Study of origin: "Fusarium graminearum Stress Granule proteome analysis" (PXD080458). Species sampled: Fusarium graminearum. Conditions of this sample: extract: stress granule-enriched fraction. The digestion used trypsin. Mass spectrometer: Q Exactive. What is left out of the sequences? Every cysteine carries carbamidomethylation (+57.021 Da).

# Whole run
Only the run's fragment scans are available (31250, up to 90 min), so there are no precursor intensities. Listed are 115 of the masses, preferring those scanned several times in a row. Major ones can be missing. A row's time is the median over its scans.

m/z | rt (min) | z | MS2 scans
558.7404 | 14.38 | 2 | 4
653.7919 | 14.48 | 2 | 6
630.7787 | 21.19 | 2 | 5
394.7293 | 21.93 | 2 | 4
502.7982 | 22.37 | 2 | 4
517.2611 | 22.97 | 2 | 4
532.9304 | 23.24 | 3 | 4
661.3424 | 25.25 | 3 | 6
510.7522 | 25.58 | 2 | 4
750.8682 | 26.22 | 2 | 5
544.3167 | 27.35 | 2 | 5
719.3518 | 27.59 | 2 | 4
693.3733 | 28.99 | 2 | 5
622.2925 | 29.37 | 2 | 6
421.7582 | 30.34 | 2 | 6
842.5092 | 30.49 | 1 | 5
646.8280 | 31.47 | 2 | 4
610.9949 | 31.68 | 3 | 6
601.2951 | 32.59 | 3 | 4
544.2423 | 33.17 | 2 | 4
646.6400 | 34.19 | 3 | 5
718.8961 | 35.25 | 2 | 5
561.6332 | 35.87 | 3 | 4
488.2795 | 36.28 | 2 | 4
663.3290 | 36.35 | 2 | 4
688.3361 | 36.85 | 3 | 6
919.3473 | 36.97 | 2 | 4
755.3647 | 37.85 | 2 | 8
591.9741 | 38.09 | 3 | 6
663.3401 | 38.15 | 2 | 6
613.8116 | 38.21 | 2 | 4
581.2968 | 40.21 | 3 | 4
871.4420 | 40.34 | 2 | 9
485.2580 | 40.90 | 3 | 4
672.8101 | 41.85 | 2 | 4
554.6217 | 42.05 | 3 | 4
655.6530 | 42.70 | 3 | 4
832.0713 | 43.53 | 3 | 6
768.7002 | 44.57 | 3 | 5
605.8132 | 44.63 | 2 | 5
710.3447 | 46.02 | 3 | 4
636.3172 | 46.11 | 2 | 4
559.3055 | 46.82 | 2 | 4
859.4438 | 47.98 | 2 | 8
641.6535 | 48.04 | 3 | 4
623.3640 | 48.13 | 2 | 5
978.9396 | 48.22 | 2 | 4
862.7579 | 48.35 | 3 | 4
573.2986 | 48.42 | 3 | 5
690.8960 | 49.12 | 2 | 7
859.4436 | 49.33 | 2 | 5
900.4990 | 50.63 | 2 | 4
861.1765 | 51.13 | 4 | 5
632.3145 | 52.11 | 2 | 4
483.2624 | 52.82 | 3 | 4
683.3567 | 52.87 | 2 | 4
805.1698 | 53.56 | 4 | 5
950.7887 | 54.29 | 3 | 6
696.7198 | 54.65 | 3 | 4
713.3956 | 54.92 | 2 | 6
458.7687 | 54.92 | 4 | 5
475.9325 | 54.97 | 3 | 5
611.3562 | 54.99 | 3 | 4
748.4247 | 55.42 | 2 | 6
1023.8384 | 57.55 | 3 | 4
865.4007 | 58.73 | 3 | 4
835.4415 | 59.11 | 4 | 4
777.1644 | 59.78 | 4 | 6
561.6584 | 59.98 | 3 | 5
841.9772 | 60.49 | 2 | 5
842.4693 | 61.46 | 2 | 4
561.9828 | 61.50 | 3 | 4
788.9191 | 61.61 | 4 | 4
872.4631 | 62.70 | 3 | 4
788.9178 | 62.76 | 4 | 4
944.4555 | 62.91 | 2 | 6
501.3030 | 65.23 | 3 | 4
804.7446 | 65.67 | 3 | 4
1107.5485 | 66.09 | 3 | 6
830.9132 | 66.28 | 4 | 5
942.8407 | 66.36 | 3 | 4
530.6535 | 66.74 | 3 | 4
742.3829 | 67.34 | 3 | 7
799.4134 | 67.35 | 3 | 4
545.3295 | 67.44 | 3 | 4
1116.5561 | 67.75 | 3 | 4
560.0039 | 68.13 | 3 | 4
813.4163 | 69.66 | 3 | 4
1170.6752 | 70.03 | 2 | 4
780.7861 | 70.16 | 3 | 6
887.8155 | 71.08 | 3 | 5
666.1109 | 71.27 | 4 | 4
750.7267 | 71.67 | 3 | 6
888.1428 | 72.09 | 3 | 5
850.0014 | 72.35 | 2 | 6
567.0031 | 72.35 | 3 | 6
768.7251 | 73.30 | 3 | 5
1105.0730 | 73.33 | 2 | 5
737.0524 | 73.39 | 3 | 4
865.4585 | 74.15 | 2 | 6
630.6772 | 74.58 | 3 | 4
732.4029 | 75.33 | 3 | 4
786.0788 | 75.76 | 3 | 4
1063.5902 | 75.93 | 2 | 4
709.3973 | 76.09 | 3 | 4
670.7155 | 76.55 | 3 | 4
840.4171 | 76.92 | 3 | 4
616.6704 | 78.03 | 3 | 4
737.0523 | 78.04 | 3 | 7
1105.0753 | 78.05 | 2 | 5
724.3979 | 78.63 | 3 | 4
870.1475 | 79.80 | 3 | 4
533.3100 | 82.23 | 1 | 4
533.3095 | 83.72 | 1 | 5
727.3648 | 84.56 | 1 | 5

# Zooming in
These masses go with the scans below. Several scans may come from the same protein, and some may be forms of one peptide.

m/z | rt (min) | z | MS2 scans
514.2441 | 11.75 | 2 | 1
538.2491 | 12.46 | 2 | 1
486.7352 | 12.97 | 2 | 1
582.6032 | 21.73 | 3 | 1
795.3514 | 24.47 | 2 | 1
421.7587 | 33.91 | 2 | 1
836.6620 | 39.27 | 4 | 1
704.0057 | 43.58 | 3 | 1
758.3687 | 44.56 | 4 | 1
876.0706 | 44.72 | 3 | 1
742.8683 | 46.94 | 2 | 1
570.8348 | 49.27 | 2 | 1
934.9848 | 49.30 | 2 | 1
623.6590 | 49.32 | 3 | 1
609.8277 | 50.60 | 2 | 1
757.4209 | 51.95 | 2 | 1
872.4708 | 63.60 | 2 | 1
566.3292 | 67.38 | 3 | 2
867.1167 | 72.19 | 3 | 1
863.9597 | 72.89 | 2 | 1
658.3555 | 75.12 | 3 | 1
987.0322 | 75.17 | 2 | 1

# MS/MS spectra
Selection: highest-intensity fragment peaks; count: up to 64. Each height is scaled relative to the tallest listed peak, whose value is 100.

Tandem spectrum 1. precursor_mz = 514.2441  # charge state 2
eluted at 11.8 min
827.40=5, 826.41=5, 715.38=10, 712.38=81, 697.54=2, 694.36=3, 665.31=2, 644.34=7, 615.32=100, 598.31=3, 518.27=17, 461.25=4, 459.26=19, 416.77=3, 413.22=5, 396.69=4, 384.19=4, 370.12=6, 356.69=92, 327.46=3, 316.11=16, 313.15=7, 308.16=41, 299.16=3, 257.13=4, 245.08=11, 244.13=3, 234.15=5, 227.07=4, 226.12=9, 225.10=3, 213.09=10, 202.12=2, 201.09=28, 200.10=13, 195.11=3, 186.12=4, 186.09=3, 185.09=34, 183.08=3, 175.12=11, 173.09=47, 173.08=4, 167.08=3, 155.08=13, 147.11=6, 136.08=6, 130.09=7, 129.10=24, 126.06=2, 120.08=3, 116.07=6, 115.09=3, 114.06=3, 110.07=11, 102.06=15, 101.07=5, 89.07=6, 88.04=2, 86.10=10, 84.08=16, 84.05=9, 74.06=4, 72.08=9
Explained peaks: 175.12: y1 +R, 461.25: y4 +TNA, 518.27: y5 +G, 615.32: y6 +P, 308.16: y6++, 712.38: y7 +P, 356.69: y7++, 827.40: y8 +D, 201.09: b2 +AE, 316.11: b3 +D, 299.16: y6-H2O++, 694.36: y7-H2O, 183.08: b2-H2O, 173.09: a2, 155.08: int PG, 185.09: int DP-CO, 186.09: int NA, 195.11: int PP, 213.09: int DP, 227.07: int ED-H2O, 245.08: int ED, 74.06: T immonium, 84.05: E-H2O immonium, 88.04: D immonium, 102.06: E immonium
Peptide: AEDPPGTNAR
Certainty: confident, 99%

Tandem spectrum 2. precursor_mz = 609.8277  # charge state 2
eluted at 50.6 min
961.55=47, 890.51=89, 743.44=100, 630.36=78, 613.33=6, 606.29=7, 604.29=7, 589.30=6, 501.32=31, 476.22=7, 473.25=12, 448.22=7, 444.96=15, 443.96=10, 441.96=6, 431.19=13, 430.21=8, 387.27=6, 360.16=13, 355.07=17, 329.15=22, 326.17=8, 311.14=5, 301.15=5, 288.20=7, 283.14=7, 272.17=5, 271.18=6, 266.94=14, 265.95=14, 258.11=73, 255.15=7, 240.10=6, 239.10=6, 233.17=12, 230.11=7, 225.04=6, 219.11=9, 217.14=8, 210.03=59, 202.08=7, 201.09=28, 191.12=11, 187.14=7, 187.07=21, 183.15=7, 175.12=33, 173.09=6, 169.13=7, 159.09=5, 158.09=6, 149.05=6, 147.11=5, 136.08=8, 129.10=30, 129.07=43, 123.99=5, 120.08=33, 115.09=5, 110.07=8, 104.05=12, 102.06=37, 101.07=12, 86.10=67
Explained peaks: 175.12: y1 +R, 288.20: y2 +L, 387.27: y3 +V, 501.32: y4 +N, 630.36: y5 +E, 743.44: y6 +I, 890.51: y7 +F, 961.55: y8 +A, 129.07: b2 +AG, 258.11: b3 +E, 329.15: b4 +A, 476.22: b5 +F, 589.30: b6 +I, 158.09: y1-NH3, 271.18: y2-NH3, 613.33: y5-NH3, 240.10: b3-H2O, 311.14: b4-H2O, 101.07: a2, 230.11: a3, 301.15: a4, 448.22: a5, 173.09: int EA-CO, 187.07: int GE, 191.12: int AF-CO, 201.09: int EA, 219.11: int AF, 86.10: L/I immonium, 102.06: E immonium, 120.08: F immonium
Peptide: AGEAFIENVLR
Certainty: confident, 99%

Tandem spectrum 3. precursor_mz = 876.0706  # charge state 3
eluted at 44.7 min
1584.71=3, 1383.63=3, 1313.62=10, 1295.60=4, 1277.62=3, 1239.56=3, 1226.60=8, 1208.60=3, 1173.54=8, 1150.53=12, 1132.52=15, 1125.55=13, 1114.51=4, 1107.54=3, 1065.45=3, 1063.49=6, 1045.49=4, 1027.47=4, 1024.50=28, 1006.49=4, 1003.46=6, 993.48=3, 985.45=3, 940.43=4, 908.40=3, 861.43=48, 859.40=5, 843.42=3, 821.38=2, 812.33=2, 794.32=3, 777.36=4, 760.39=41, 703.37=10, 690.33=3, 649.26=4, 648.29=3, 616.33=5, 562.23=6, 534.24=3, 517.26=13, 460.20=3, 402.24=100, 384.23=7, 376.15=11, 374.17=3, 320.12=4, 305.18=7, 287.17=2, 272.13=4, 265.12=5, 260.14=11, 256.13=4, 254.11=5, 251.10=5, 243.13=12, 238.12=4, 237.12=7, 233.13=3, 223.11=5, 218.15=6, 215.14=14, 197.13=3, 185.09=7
Explained peaks: 218.15: y2 +AK, 305.18: y3 +S, 402.24: y4 +P, 517.26: y5 +D, 616.33: y6 +V, 703.37: y7 +S, 760.39: y8 +G, 861.43: y9 +T, 1024.50: y10 +Y, 1125.55: y11 +T, 1226.60: y12 +T, 1313.62: y13 +S, 243.13: b2 +EI, 374.17: b3 +M, 1063.49: b8, 1150.53: b9 +S, 287.17: y3-H2O, 384.23: y4-H2O, 843.42: y9-H2O, 1006.49: y10-H2O, 1107.54: y11-H2O, 859.40: b7-H2O, 1045.49: b8-H2O, 1132.52: b9-H2O, 648.29: b10-H2O++, 1584.71: b13-H2O, 215.14: a2, 185.09: int PS, 223.11: int SY-CO, 237.12: int TY-CO, 238.12: int PSA-H2O, 251.10: int SY, 256.13: int PSA, 260.14: int MK, 265.12: int TY, 376.15: int PYD, 562.23: int PYDW, 649.26: int PYDWS, 812.33: int PYDWSY
Peptide: EIMKPYDWSYSTTYTGSVDPSAK
Certainty: confident, 99%

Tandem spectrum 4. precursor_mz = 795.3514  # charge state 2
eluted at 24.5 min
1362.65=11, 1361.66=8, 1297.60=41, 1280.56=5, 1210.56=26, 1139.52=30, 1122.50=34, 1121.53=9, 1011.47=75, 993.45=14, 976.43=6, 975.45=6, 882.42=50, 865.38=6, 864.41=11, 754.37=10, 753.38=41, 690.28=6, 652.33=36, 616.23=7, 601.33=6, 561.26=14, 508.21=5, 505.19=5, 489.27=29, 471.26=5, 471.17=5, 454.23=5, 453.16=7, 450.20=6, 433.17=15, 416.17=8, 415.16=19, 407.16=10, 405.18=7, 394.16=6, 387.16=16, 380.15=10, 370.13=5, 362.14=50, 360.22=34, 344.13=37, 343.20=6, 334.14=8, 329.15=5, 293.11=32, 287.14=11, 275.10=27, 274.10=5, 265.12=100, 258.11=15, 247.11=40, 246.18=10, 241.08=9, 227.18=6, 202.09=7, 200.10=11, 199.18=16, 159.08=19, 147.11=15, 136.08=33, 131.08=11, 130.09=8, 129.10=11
Explained peaks: 147.11: y1 +K, 246.18: y2 +V, 360.22: y3 +N, 489.27: y4 +E, 652.33: y5 +Y, 753.38: y6 +T, 882.42: y7 +E, 1011.47: y8 +E, 1139.52: y9 +Q, 1210.56: y10 +A, 1297.60: y11 +S, 293.11: b2 +EY, 380.15: b3 +S, 129.10: y1-H2O, 130.09: y1-NH3, 343.20: y3-NH3, 471.26: y4-H2O, 864.41: y7-H2O, 993.45: y8-H2O, 1122.50: y9-NH3, 561.26: y9-H2O++, 1280.56: y11-NH3, 275.10: b2-H2O, 362.14: b3-H2O, 433.17: b4-H2O, 690.28: b6-H2O, 265.12: a2, 131.08: int SA-CO, 159.08: int SA, 200.10: int AQ, 258.11: int QE, 287.14: int SAQ, 329.15: int AQE, 394.16: int ETY, 407.16: int YEN, 450.20: int YSAQ, 508.21: int TYEN, 136.08: Y immonium
Peptide: EYSAQEETYENVK
Certainty: confident, 99%

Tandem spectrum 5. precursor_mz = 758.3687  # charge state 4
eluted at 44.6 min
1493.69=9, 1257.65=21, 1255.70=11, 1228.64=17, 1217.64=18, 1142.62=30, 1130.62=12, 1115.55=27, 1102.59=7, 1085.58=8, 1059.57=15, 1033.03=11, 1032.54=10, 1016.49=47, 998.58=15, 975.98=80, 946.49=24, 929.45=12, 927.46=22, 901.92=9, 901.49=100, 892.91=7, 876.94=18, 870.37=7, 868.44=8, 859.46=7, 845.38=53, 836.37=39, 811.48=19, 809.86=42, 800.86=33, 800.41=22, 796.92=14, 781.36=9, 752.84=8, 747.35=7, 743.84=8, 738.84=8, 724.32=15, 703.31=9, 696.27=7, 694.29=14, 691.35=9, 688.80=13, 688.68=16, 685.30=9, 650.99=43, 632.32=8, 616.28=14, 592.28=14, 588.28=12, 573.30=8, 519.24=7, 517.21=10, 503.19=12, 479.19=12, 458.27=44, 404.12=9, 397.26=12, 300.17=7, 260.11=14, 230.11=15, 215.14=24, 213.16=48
Explained peaks: 397.26: y3 +HLK, 800.41: y7, 929.45: y8 +E, 1016.49: y9 +S, 1115.55: y10 +V, 1228.64: y11 +L, 703.31: b13++, 752.84: b14++ +V, 809.86: b15++ +N, 845.38: b16++ +A, 901.92: b17++ +I, 694.29: b13-H2O++, 743.84: b14-H2O++, 800.86: b15-H2O++, 836.37: b16-H2O++, 892.91: b17-H2O++, 215.14: a2
Peptide: ELADIQHDHDSSGVNAILVSEGNMTHLK
Certainty: probable, 90%

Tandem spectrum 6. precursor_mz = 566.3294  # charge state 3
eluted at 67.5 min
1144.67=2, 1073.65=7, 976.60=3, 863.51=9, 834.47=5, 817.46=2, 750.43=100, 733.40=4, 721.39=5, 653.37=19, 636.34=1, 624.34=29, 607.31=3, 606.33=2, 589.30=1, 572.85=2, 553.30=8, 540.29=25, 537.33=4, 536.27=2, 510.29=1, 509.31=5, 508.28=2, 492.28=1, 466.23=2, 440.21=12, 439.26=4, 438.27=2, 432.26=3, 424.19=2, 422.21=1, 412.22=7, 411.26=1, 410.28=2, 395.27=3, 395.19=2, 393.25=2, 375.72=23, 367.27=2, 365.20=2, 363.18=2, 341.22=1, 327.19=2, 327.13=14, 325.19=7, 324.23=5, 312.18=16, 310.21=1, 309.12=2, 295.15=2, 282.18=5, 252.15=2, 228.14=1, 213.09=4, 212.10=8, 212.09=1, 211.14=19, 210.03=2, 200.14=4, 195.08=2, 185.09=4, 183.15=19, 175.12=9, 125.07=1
Explained peaks: 175.12: y1 +R, 312.18: y2 +H, 540.29: y4 +VE, 653.37: y5 +L, 327.19: y5++, 750.43: y6 +P, 375.72: y6++, 863.51: y7 +L, 432.26: y7++, 976.60: y8 +L, 1073.65: y9 +P, 537.33: y9++, 572.85: y10++ +A, 213.09: b2 +DP, 327.13: b3 +N, 440.21: b4 +I, 553.30: b5 +L, 624.34: b6 +A, 721.39: b7 +P, 834.47: b8 +L, 295.15: y2-NH3, 424.19: y3-NH3, 733.40: y6-NH3, 195.08: b2-H2O, 309.12: b3-H2O, 422.21: b4-H2O, 536.27: b5-NH3, 606.33: b6-H2O, 607.31: b6-NH3, 185.09: a2, 412.22: a4, 183.15: int PL-CO, 200.14: int NI-CO, 211.14: int PL, 212.10: int PN, 228.14: int NI, 282.18: int LAP, 310.21: int PLV, 324.23: int PLL, 325.19: int PNI, 341.22: int NIL, 395.27: int ILAP, 438.27: int PNIL, 439.26: int PLVE, 509.31: int PNILA
Peptide: DPNILAPLLPLVEHR
Certainty: confident, 99%

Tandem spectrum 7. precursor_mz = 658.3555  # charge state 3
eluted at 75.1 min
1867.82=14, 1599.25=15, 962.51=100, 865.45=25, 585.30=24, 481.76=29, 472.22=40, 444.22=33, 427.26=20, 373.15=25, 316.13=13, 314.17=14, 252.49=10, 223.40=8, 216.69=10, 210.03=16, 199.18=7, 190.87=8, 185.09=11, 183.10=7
Explained peaks: 865.45: y7, 962.51: y8 +P, 481.76: y8++, 316.13: b3 +(pyro)-QGF, 373.15: b4 +G, 472.22: b5 +V, 585.30: b6 +L, 444.22: a5, 185.09: int PS, 314.17: int LEA, 427.26: int LLEA
Peptide: (pyro)-QGFGVLLEAIPSAQYLQR
Certainty: probable, 90%

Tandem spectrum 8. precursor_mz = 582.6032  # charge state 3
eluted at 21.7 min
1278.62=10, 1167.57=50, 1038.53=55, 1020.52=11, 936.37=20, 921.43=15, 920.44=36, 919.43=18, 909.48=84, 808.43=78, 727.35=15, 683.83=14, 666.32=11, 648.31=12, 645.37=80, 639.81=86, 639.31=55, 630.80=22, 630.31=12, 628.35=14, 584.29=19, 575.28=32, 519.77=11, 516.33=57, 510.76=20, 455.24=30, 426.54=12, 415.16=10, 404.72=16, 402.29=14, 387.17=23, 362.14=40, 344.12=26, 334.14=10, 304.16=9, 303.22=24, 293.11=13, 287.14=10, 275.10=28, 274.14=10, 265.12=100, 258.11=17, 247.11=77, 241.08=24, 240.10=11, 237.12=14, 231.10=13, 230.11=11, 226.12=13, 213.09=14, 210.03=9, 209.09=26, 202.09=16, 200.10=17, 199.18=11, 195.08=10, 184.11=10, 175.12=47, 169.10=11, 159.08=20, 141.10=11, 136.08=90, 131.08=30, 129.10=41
Against scan 4, this peptide measures about 156.10 Da heavier. Recurring here: that scan's b2. Moved by the same mass: that scan's y1 to 303.22 (y2 here), y2 to 402.29 (y3 here), y3 to 516.33 (y4 here), y4 to 645.37 (y5 here), y5 to 808.43 (y6 here).
Explained peaks: 175.12: y1 +R, 303.22: y2 +K, 402.29: y3 +V, 516.33: y4 +N, 645.37: y5 +E, 808.43: y6 +Y, 404.72: y6++, 909.48: y7 +T, 455.24: y7++, 1038.53: y8 +E, 519.77: y8++, 1167.57: y9 +E, 584.29: y9++, 648.31: y10++ +Q, 683.83: y11++ +A, 727.35: y12++ +S, 293.11: b2 +EY, 628.35: y5-NH3, 510.76: y8-H2O++, 575.28: y9-H2O++, 639.31: y10-H2O++, 639.81: y10-NH3++, 275.10: b2-H2O, 362.14: b3-H2O, 265.12: a2, 131.08: int SA-CO, 159.08: int SA, 200.10: int AQ, 213.09: int ET-H2O, 230.11: int QE-CO, 231.10: int ET, 240.10: int QE-H2O, 258.11: int QE, 287.14: int SAQ, 136.08: Y immonium
Peptide: EYSAQEETYENVKR
Certainty: confident, 99%

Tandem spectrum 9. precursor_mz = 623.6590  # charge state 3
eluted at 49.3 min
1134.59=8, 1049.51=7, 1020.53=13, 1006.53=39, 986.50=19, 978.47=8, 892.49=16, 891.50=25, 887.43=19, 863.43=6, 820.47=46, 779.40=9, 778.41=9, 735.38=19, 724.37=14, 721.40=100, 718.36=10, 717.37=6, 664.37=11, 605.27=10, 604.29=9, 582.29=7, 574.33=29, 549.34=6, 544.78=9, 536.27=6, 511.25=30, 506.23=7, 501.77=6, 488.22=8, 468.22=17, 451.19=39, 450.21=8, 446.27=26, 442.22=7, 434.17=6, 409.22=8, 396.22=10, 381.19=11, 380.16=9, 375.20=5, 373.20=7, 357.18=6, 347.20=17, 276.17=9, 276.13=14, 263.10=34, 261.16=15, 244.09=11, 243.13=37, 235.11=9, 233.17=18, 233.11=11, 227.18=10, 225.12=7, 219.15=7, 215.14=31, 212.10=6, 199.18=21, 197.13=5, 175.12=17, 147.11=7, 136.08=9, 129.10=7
Explained peaks: 175.12: y1 +R, 276.17: y2 +T, 347.20: y3 +A, 446.27: y4 +V, 574.33: y5 +Q, 721.40: y6 +F, 820.47: y7 +V, 891.50: y8 +A, 1006.53: y9 +D, 1134.59: y10 +Q, 468.22: b5, 735.38: b8 +PGL, 863.43: b9 +Q, 978.47: b10 +D, 1049.51: b11 +A, 380.16: b4-NH3, 450.21: b5-H2O, 451.19: b5-NH3, 604.29: b7-H2O, 605.27: b7-NH3, 717.37: b8-H2O, 718.36: b8-NH3, 212.10: int PN, 244.09: int QD, 276.13: int FQ, 357.18: int LQD, 375.20: int VFQ, 396.22: int PGLQ, 511.25: int PGLQD, 582.29: int PGLQDA
Peptide: QGPNAPGLQDAVFQVATR
Certainty: confident, 99%

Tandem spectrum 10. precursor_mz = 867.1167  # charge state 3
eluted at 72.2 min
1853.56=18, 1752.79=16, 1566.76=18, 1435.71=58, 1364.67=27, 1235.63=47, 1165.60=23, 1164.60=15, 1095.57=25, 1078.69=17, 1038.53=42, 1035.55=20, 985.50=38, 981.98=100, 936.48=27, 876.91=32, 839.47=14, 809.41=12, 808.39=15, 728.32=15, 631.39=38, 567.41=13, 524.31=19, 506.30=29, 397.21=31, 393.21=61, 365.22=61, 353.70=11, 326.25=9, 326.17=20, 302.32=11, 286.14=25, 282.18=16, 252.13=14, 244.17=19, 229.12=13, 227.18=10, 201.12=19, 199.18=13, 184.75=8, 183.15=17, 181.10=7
Explained peaks: 808.39: y6, 936.48: y7 +K, 1035.55: y8 +V, 1164.60: y9 +E, 1235.63: y10 +A, 1364.67: y11 +E, 1435.71: y12 +A, 1566.76: y13 +M, 876.91: y15++ +DA, 981.98: y17++ +PL, 1038.53: y18++ +L, 524.31: b5, 393.21: b4-H2O, 506.30: b5-H2O, 199.18: int IL-CO, 201.12: int LD-CO, 227.18: int IL, 229.12: int LD, 282.18: int PAI, 326.17: int PLD, 397.21: int PLDA
Peptide: EPAILLPLDAMAEAEVKEEEVFR
Certainty: confident, 99%

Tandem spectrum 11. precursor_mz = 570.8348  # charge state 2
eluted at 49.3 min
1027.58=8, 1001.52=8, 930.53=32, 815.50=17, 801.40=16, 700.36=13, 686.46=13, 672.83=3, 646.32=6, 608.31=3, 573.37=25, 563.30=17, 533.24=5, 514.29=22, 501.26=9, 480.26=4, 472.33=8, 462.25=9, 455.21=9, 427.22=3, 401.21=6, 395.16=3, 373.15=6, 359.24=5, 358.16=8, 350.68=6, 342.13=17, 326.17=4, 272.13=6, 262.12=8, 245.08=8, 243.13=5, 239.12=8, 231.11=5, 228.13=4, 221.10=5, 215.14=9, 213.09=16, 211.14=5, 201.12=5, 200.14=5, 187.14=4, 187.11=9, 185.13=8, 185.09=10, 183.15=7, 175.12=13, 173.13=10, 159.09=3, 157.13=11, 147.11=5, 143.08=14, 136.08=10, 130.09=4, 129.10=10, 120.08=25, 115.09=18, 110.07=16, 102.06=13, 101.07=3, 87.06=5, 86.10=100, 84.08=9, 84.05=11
Explained peaks: 175.12: y1 +R, 359.24: y3 +AL, 472.33: y4 +I, 573.37: y5 +T, 686.46: y6 +I, 815.50: y7 +E, 930.53: y8 +D, 1027.58: y9 +P, 514.29: y9++, 211.14: b2 +LP, 326.17: b3 +D, 455.21: b4 +E, 183.15: a2, 427.22: a4, 342.13: int PDE, 358.16: int DEI, 84.05: E-H2O immonium, 86.10: L/I immonium, 102.06: E immonium
Peptide: LPDEITIALR
Certainty: confident, 99%

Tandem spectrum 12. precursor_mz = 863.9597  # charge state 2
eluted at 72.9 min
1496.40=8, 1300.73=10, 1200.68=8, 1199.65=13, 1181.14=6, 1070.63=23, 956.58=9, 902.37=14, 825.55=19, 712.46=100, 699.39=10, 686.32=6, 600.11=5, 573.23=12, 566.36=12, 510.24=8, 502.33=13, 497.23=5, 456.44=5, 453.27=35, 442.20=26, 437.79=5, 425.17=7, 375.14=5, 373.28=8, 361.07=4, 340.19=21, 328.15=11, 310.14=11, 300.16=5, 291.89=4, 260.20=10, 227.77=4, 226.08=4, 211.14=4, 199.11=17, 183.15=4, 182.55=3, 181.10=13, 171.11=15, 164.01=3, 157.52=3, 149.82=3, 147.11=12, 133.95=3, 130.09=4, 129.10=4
Explained peaks: 147.11: y1 +K, 260.20: y2 +L, 373.28: y3 +L, 502.33: y4 +E, 712.46: y6 +PI, 825.55: y7 +I, 956.58: y8 +M, 1070.63: y9 +N, 1300.73: y11 +TE, 699.39: y12++ +P, 902.37: b8, 129.10: y1-H2O, 130.09: y1-NH3, 510.24: b5-H2O, 171.11: int PT-CO, 181.10: int PT-H2O, 183.15: int IP-CO, 199.11: int PT, 211.14: int IP, 310.14: int PTE-H2O, 328.15: int PTE, 340.19: int PIE, 375.14: int ENM, 442.20: int PTEN, 453.27: int IPIE, 566.36: int PIELL, 573.23: int PTENM, 686.32: int PTENMI
Peptide: (pyro)-QFAPTENMIPIELLK
Certainty: confident, 99%

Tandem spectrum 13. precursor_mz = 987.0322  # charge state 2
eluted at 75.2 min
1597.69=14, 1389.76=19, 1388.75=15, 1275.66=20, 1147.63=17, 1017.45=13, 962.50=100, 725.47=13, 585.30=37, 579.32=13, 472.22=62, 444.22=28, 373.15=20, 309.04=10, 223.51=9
Same neutral mass as scan 7, at another charge and at about the same time. Shared peaks include scan 7's b4, b5, b6 and y8.
Explained peaks: 579.32: y4, 962.50: y8, 1275.66: y11 +EAI, 1388.75: y12 +L, 373.15: b4, 472.22: b5 +V, 585.30: b6 +L, 444.22: a5, 1389.76: y12 M+1
Peptide: (pyro)-QGFGVLLEAIPSAQYLQR
Certainty: probable, 90%

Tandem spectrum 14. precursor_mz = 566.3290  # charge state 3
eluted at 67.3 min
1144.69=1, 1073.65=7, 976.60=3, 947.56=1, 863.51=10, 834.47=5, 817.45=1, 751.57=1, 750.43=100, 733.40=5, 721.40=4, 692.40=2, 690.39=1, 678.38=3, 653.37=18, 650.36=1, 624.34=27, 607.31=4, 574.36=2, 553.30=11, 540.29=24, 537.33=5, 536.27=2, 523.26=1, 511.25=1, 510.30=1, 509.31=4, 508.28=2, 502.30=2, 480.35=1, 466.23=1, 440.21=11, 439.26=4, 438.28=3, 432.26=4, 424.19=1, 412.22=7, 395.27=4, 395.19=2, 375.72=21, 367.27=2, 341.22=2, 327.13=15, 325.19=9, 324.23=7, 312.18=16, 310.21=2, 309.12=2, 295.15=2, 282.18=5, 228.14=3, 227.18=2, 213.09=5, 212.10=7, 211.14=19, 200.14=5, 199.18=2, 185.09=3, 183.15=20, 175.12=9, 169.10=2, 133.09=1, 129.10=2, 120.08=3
The same precursor as scan 6 and at about the same time. Shared peaks include scan 6's y5, y6, y6++, y7, y7++, y8, y9 and y9++.
Explained peaks: 175.12: y1 +R, 312.18: y2 +H, 540.29: y4 +VE, 653.37: y5 +L, 750.43: y6 +P, 375.72: y6++, 863.51: y7 +L, 432.26: y7++, 976.60: y8 +L, 1073.65: y9 +P, 537.33: y9++, 1144.69: y10 +A, 213.09: b2 +DP, 327.13: b3 +N, 440.21: b4 +I, 553.30: b5 +L, 624.34: b6 +A, 721.40: b7 +P, 834.47: b8 +L, 947.56: b9 +L, 295.15: y2-NH3, 424.19: y3-NH3, 523.26: y4-NH3, 733.40: y6-NH3, 309.12: b3-H2O, 536.27: b5-NH3, 607.31: b6-NH3, 817.45: b8-NH3, 185.09: a2, 412.22: a4, 169.10: int AP, 183.15: int PL-CO, 199.18: int IL-CO, 200.14: int NI-CO, 211.14: int PL, 212.10: int PN, 227.18: int IL, 228.14: int NI, 282.18: int LAP, 310.21: int PLV, 324.23: int PLL, 325.19: int PNI, 341.22: int NIL, 395.27: int ILAP, 438.28: int PNIL, 439.26: int PLVE, 509.31: int PNILA
Peptide: DPNILAPLLPLVEHR
Certainty: confident, 99%

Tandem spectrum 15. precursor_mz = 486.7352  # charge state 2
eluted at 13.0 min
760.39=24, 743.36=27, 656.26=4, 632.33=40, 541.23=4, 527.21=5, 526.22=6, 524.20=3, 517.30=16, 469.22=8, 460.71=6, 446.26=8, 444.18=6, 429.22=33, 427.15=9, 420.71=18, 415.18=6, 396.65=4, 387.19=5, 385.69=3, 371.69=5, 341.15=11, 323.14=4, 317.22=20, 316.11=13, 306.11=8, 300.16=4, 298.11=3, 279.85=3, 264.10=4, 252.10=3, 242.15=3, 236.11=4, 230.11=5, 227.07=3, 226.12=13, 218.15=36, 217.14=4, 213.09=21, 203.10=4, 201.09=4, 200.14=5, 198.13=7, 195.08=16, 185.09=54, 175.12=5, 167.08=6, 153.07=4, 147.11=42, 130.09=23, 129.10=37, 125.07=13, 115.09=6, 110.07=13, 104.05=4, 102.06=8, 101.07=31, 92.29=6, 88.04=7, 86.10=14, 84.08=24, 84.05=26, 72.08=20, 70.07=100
Explained peaks: 147.11: y1 +K, 218.15: y2 +A, 317.22: y3 +V, 446.26: y4 +E, 517.30: y5 +A, 632.33: y6 +D, 760.39: y7 +Q, 429.22: y8++ +P, 213.09: b2 +DP, 341.15: b3 +Q, 527.21: b5 +DA, 656.26: b6 +E, 129.10: y1-H2O, 130.09: y1-NH3, 200.14: y2-H2O, 743.36: y7-NH3, 371.69: y7-H2O++, 420.71: y8-NH3++, 195.08: b2-H2O, 323.14: b3-H2O, 88.04: a1, 185.09: a2, 198.13: int PQ-CO, 201.09: int AE, 226.12: int PQ, 298.11: int DAE-H2O, 300.16: int AEV, 316.11: int DAE, 415.18: int DAEV, 444.18: int QDAE, 541.23: int PQDAE, 70.07: P immonium, 72.08: V immonium, 84.05: E-H2O immonium, 84.08: K-NH3 immonium, 101.07: Q immonium, 102.06: E immonium
Peptide: DPQDAEVAK
Certainty: confident, 99%

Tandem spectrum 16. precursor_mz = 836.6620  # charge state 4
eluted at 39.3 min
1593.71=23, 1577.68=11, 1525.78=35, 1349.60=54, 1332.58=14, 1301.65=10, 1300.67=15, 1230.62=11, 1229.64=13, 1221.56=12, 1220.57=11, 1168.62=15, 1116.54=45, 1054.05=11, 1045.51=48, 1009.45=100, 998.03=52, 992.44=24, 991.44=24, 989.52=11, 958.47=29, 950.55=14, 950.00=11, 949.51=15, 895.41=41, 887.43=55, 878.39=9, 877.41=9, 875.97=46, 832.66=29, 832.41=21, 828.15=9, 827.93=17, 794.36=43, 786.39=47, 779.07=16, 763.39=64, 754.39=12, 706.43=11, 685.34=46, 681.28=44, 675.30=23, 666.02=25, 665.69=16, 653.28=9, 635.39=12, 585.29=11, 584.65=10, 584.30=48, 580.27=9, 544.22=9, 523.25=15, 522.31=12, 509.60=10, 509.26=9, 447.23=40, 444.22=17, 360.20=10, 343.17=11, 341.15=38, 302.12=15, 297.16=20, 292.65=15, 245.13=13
Explained peaks: 360.20: y3 +QGR, 447.23: y4 +S, 584.30: y5 +H, 292.65: y5++, 685.34: y6 +T, 343.17: y6++, 786.39: y7 +T, 887.43: y8 +T, 444.22: y8++, 958.47: y9 +A, 1045.51: y10 +S, 523.25: y10++, 1116.54: y11 +A, 1229.64: y12 +L, 1300.67: y13 +A, 1525.78: y15 +PQ, 763.39: y15++, 509.26: y15+++, 875.97: y17++ +PK, 949.51: y18++ +F, 998.03: y19++ +P, 665.69: y19+++, 779.07: y22+++ +PNE, 302.12: b2 +(ac)-MQ, 544.22: b4 +QN, 681.28: b5 +H, 341.15: b5++, 794.36: b6 +I, 895.41: b7 +T, 1009.45: b8 +N, 1220.57: b10 +PN, 1349.60: b11 +E, 675.30: b11++, 1593.71: b13 +PF, 754.39: y15-H2O++, 989.52: y19-NH3++, 1054.05: y20-NH3++, 877.41: b7-H2O, 878.39: b7-NH3, 991.44: b8-H2O, 992.44: b8-NH3, 1332.58: b11-NH3, 653.28: a5, 832.41: precursor-NH3++++, 245.13: int PF, 297.16: int PQA, 522.31: int PKPQA, 635.39: int PKPQAL, 509.60: y15+++ M+1, 666.02: y19+++ M+1, 832.66: precursor-NH3++++ M+1, 1221.56: b10 M+1
Peptide: (ac)-MQQNHITNPNEPFPKPQALASATTTHSQGR
Certainty: confident, 99%

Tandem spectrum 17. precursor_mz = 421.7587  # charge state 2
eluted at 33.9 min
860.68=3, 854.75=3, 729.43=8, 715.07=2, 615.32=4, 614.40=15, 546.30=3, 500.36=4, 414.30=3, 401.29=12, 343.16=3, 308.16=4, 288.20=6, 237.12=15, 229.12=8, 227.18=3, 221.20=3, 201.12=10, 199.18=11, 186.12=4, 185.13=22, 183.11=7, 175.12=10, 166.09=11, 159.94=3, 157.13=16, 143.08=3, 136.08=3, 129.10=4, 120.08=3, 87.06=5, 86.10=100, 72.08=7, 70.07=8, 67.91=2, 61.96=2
Explained peaks: 175.12: y1 +R, 288.20: y2 +L, 401.29: y3 +I, 500.36: y4 +V, 614.40: y5 +N, 729.43: y6 +D, 229.12: b2 +LD, 343.16: b3 +N, 201.12: a2, 199.18: int IL-CO, 227.18: int IL, 72.08: V immonium, 86.10: L/I immonium, 87.06: N immonium
Peptide: LDNVILR
Certainty: confident, 99%

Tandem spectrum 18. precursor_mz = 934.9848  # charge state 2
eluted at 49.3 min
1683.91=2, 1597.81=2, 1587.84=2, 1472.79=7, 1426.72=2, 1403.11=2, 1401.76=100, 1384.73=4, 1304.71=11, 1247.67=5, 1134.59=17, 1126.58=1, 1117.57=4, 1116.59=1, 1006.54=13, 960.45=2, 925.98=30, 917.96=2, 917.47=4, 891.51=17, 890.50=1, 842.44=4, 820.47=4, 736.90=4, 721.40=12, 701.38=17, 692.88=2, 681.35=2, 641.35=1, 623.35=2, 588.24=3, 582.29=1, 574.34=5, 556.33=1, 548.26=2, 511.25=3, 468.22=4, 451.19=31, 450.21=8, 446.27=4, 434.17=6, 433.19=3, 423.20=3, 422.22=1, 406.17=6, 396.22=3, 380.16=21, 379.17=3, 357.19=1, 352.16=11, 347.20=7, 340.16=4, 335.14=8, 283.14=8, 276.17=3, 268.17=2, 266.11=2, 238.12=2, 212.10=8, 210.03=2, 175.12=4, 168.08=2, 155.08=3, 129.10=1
The same neutral mass as scan 9, in a different charge state and at about the same time. Recurring here: scan 9's y3, y4, y5, y6, y7, y8, y9 and y10.
Explained peaks: 175.12: y1 +R, 276.17: y2 +T, 347.20: y3 +A, 446.27: y4 +V, 574.34: y5 +Q, 721.40: y6 +F, 820.47: y7 +V, 891.51: y8 +A, 1006.54: y9 +D, 1134.59: y10 +Q, 1247.67: y11 +L, 1304.71: y12 +G, 1401.76: y13 +P, 701.38: y13++, 1472.79: y14 +A, 736.90: y14++, 842.44: y16++ +PN, 283.14: b3 +QGP, 468.22: b5 +NA, 556.33: y5-H2O, 1116.59: y10-H2O, 1117.57: y10-NH3, 1384.73: y13-NH3, 168.08: b2-H2O, 266.11: b3-NH3, 379.17: b4-H2O, 380.16: b4-NH3, 450.21: b5-H2O, 451.19: b5-NH3, 960.45: b10-H2O, 925.98: precursor-H2O++, 155.08: int GP, 212.10: int PN, 268.17: int PGL, 340.16: int GPNA, 396.22: int PGLQ, 511.25: int PGLQD, 582.29: int PGLQDA
Peptide: QGPNAPGLQDAVFQVATR
Certainty: confident, 99%

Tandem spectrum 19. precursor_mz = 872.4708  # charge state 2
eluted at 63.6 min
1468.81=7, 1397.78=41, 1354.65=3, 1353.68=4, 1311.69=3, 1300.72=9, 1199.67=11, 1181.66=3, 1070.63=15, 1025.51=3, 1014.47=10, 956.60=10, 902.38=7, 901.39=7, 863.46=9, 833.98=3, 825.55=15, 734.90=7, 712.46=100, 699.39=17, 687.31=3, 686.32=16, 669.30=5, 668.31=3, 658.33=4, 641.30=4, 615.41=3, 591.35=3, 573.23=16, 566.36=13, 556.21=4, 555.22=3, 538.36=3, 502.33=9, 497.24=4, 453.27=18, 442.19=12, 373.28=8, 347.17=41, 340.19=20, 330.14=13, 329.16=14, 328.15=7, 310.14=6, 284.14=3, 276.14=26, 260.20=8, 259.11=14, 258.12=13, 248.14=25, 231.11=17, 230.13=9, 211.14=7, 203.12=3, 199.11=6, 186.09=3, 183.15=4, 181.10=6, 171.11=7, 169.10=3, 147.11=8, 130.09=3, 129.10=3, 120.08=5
Compared with scan 12, this peptide measures about 17.02 Da heavier. Recurring here: that scan's y3, y4, y6, y7, y8, y9, y11 and y12++.
Explained peaks: 147.11: y1 +K, 260.20: y2 +L, 373.28: y3 +L, 502.33: y4 +E, 615.41: y5 +I, 712.46: y6 +P, 825.55: y7 +I, 956.60: y8 +M, 1070.63: y9 +N, 1199.67: y10 +E, 1300.72: y11 +T, 1397.78: y12 +P, 699.39: y12++, 1468.81: y13 +A, 734.90: y13++, 276.14: b2 +QF, 347.17: b3 +A, 129.10: y1-H2O, 130.09: y1-NH3, 1181.66: y10-H2O, 258.12: b2-H2O, 259.11: b2-NH3, 329.16: b3-H2O, 330.14: b3-NH3, 901.39: b8-H2O, 902.38: b8-NH3, 1014.47: b9-H2O, 248.14: a2, 863.46: precursor-H2O++, 169.10: int AP, 171.11: int PT-CO, 181.10: int PT-H2O, 183.15: int IP-CO, 199.11: int PT, 211.14: int IP, 310.14: int PTE-H2O, 328.15: int PTE, 340.19: int PIE, 442.19: int PTEN, 453.27: int IPIE, 566.36: int PIELL, 573.23: int PTENM, 686.32: int PTENMI, 120.08: F immonium
Peptide: QFAPTENMIPIELLK
Certainty: confident, 99%

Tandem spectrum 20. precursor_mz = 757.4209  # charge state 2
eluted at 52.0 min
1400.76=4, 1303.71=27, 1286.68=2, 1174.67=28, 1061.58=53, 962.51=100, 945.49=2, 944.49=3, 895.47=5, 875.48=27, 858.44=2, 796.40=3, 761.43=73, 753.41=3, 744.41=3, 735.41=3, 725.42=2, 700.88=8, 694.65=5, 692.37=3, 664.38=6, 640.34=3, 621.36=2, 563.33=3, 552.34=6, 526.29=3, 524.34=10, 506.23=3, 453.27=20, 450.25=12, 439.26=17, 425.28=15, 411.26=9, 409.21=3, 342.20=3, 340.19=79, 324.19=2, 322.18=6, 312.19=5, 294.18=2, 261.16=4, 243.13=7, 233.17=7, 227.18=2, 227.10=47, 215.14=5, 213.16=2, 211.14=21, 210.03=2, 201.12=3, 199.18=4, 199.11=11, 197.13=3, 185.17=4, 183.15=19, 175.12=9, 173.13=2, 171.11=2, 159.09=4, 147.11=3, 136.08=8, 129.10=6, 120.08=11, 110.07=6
Explained peaks: 175.12: y1 +R, 450.25: y4 +GAF, 563.33: y5 +I, 664.38: y6 +T, 761.43: y7 +P, 875.48: y8 +N, 962.51: y9 +S, 1061.58: y10 +V, 1174.67: y11 +L, 1303.71: y12 +E, 1400.76: y13 +P, 700.88: y13++, 211.14: b2 +LP, 340.19: b3 +E, 453.27: b4 +L, 552.34: b5 +V, 744.41: y7-NH3, 858.44: y8-NH3, 944.49: y9-H2O, 945.49: y9-NH3, 1286.68: y12-NH3, 692.37: y13-NH3++, 621.36: b6-H2O, 735.41: b7-H2O, 183.15: a2, 312.19: a3, 425.28: a4, 524.34: a5, 171.11: int IG, 185.17: int LV-CO, 197.13: int TI-H2O, 199.11: int PT, 213.16: int LV, 215.14: int TI, 227.10: int PE, 243.13: int EL, 324.19: int ELV-H2O, 342.20: int ELV, 439.26: int PELV, 526.29: int PELVS, 640.34: int PELVSN, 120.08: F immonium
Peptide: LPELVSNPTIGAFR
Certainty: confident, 99%

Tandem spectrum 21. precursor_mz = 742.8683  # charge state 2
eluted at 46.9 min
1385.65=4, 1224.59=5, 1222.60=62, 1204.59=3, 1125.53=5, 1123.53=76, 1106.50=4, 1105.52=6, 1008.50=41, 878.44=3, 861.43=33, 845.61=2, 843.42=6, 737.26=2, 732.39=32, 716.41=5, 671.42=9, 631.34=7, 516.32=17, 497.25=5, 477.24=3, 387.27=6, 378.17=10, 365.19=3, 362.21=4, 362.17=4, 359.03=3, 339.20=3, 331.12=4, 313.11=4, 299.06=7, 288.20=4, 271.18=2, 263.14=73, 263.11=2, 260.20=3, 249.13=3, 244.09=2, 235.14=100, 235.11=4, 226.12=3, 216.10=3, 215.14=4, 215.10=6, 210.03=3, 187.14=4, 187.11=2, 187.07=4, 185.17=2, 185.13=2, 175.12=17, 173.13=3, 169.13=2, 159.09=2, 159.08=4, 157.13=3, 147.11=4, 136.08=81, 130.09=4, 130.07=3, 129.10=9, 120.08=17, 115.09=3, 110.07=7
Explained peaks: 175.12: y1 +R, 288.20: y2 +I, 387.27: y3 +V, 516.32: y4 +E, 631.34: y5 +D, 732.39: y6 +T, 861.43: y7 +E, 1008.50: y8 +F, 1123.53: y9 +D, 1222.60: y10 +V, 1385.65: y11 +Y, 263.14: b2 +VY, 362.21: b3 +V, 477.24: b4 +D, 271.18: y2-NH3, 843.42: y7-H2O, 1105.52: y9-H2O, 1106.50: y9-NH3, 1204.59: y10-H2O, 235.14: a2, 187.11: int VD-CO, 215.10: int VD, 362.17: int VDF, 378.17: int YVD, 120.08: F immonium, 136.08: Y immonium
Peptide: VYVDFETDEVIR
Certainty: confident, 99%

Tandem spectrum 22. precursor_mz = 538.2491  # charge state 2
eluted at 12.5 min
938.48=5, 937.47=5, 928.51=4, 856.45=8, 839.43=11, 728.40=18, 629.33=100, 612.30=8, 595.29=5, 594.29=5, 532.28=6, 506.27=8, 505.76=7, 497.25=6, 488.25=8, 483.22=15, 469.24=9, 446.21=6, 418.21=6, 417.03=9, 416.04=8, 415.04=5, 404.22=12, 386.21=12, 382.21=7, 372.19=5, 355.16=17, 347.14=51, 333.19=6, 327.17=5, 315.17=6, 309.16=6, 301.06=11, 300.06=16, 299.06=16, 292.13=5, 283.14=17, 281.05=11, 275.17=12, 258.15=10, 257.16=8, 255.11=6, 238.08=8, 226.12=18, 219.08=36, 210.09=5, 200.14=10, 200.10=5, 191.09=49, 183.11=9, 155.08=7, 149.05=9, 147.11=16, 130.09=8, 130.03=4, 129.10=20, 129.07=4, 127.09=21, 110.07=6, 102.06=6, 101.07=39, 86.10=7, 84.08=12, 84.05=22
Explained peaks: none made
Peptide: no peptide assigned
Several fragments fit a peptide of similar m/z: M(ox)AQVPQEQK, charge 2, m/z 537.77; its peaks: 147.11: y1, 219.08: b2, 275.17: y2, 347.14: b3, 404.22: y3, 532.28: y4, 629.33: y5, 728.40: y6, 856.45: y7

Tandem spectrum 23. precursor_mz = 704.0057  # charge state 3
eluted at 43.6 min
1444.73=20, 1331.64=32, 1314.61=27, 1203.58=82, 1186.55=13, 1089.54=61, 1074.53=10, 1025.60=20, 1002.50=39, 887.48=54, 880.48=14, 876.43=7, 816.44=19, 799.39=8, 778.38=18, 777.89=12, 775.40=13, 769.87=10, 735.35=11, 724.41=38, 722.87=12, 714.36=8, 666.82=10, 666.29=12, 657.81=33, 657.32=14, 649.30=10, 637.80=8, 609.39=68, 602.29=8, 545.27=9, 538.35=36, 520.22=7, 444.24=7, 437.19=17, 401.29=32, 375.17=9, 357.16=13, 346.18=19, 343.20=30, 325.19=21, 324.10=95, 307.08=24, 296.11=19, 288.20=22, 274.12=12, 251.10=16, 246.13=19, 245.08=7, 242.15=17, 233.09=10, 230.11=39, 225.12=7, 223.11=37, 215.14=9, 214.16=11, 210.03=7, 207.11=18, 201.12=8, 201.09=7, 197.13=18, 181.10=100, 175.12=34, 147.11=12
Explained peaks: 175.12: y1 +R, 288.20: y2 +I, 401.29: y3 +L, 538.35: y4 +H, 609.39: y5 +A, 724.41: y6 +D, 887.48: y7 +Y, 444.24: y7++, 1002.50: y8 +D, 1089.54: y9 +S, 545.27: y9++, 1203.58: y10 +N, 602.29: y10++, 1331.64: y11 +Q, 1444.73: y12 +L, 722.87: y12++, 324.10: b2 +YC, 437.19: b3 +L, 666.29: b5 +TQ, 1186.55: y10-NH3, 1314.61: y11-NH3, 657.32: y11-H2O++, 657.81: y11-NH3++, 714.36: y12-NH3++, 777.89: y13-H2O++, 778.38: y13-NH3++, 520.22: b4-H2O, 296.11: a2, 197.13: int LT-H2O, 214.16: int QL-CO, 215.14: int LT, 230.11: int TQ, 242.15: int QL, 246.13: int CL-CO, 274.12: int CL, 325.19: int LTQ-H2O, 343.20: int LTQ, 357.16: int CLT-H2O, 375.17: int CLT
Peptide: YCLTQLQNSDYDAHLIR
Certainty: confident, 99%

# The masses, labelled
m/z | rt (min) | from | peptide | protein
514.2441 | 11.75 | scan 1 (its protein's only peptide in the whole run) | AEDPPGTNAR | Cytochrome c oxidase polypeptide V (A0A9N8RNW2) (rests on one peptide)
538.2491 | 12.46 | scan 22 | unlabelled | -
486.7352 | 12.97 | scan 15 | DPQDAEVAK | Ubiquitin-conjugating enzyme E2 2 (A0A2H3HMN0)
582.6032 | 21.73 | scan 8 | EYSAQEETYENVKR | TipA protein (A0A2H3FVC0)
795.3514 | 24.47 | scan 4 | EYSAQEETYENVK | TipA protein (A0A2H3FVC0)
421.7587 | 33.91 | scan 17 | LDNVILR | TipA protein (A0A2H3FVC0)
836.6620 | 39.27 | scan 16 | (ac)-MQQNHITNPNEPFPKPQALASATTTHSQGR | TipA protein (A0A2H3FVC0)
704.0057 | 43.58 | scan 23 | YCLTQLQNSDYDAHLIR | Small ribosomal subunit protein bS6m (A0A4U9EPI7)
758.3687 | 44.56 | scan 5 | ELADIQHDHDSSGVNAILVSEGNMTHLK | Ubiquitin-conjugating enzyme E2 2 (A0A2H3HMN0)
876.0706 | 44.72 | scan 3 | EIMKPYDWSYSTTYTGSVDPSAK | TipA protein (A0A2H3FVC0)
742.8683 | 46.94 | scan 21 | VYVDFETDEVIR | TipA protein (A0A2H3FVC0)
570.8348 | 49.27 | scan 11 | LPDEITIALR | TipA protein (A0A2H3FVC0)
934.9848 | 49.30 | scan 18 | QGPNAPGLQDAVFQVATR | Small ribosomal subunit protein bS6m (A0A4U9EPI7)
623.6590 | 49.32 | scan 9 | QGPNAPGLQDAVFQVATR | Small ribosomal subunit protein bS6m (A0A4U9EPI7)
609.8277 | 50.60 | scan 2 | AGEAFIENVLR | Lipoyl synthase, mitochondrial (A0A4U9EZV1)
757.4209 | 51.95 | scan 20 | LPELVSNPTIGAFR | Small ribosomal subunit protein bS6m (A0A4U9EPI7)
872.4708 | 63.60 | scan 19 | QFAPTENMIPIELLK | TipA protein (A0A2H3FVC0)
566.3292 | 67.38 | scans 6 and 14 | DPNILAPLLPLVEHR | TipA protein (A0A2H3FVC0)
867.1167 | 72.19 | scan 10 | EPAILLPLDAMAEAEVKEEEVFR | Small ribosomal subunit protein bS6m (A0A4U9EPI7)
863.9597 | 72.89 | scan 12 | (pyro)-QFAPTENMIPIELLK | TipA protein (A0A2H3FVC0)
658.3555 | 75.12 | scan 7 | (pyro)-QGFGVLLEAIPSAQYLQR | Small ribosomal subunit protein bS6m (A0A4U9EPI7)
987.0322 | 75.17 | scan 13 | (pyro)-QGFGVLLEAIPSAQYLQR | Small ribosomal subunit protein bS6m (A0A4U9EPI7)

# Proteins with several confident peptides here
- Scans 3, 4, 6, 8, 11, 12, 14, 16, 17, 19 and 21: 9 peptides of TipA protein (FUG_LOCUS245023, A0A2H3FVC0, Gibberella zeae). These scans cover residues 1-30, 118-155, 202-208, 214-239 and 247-271 of its 279 residues.
- Scans 5 and 15: 2 peptides of Ubiquitin-conjugating enzyme E2 2 (FUG_LOCUS511840, A0A2H3HMN0, Gibberella zeae). These scans cover residues 10-37 and 121-129 of its 234 residues.
- Scans 7, 9, 10, 13, 18, 20 and 23: 5 peptides of Small ribosomal subunit protein bS6m (FUG_LOCUS477401, A0A4U9EPI7, Gibberella zeae). These scans cover residues 36-52, 76-89, 227-267 and 314-331 of its 468 residues.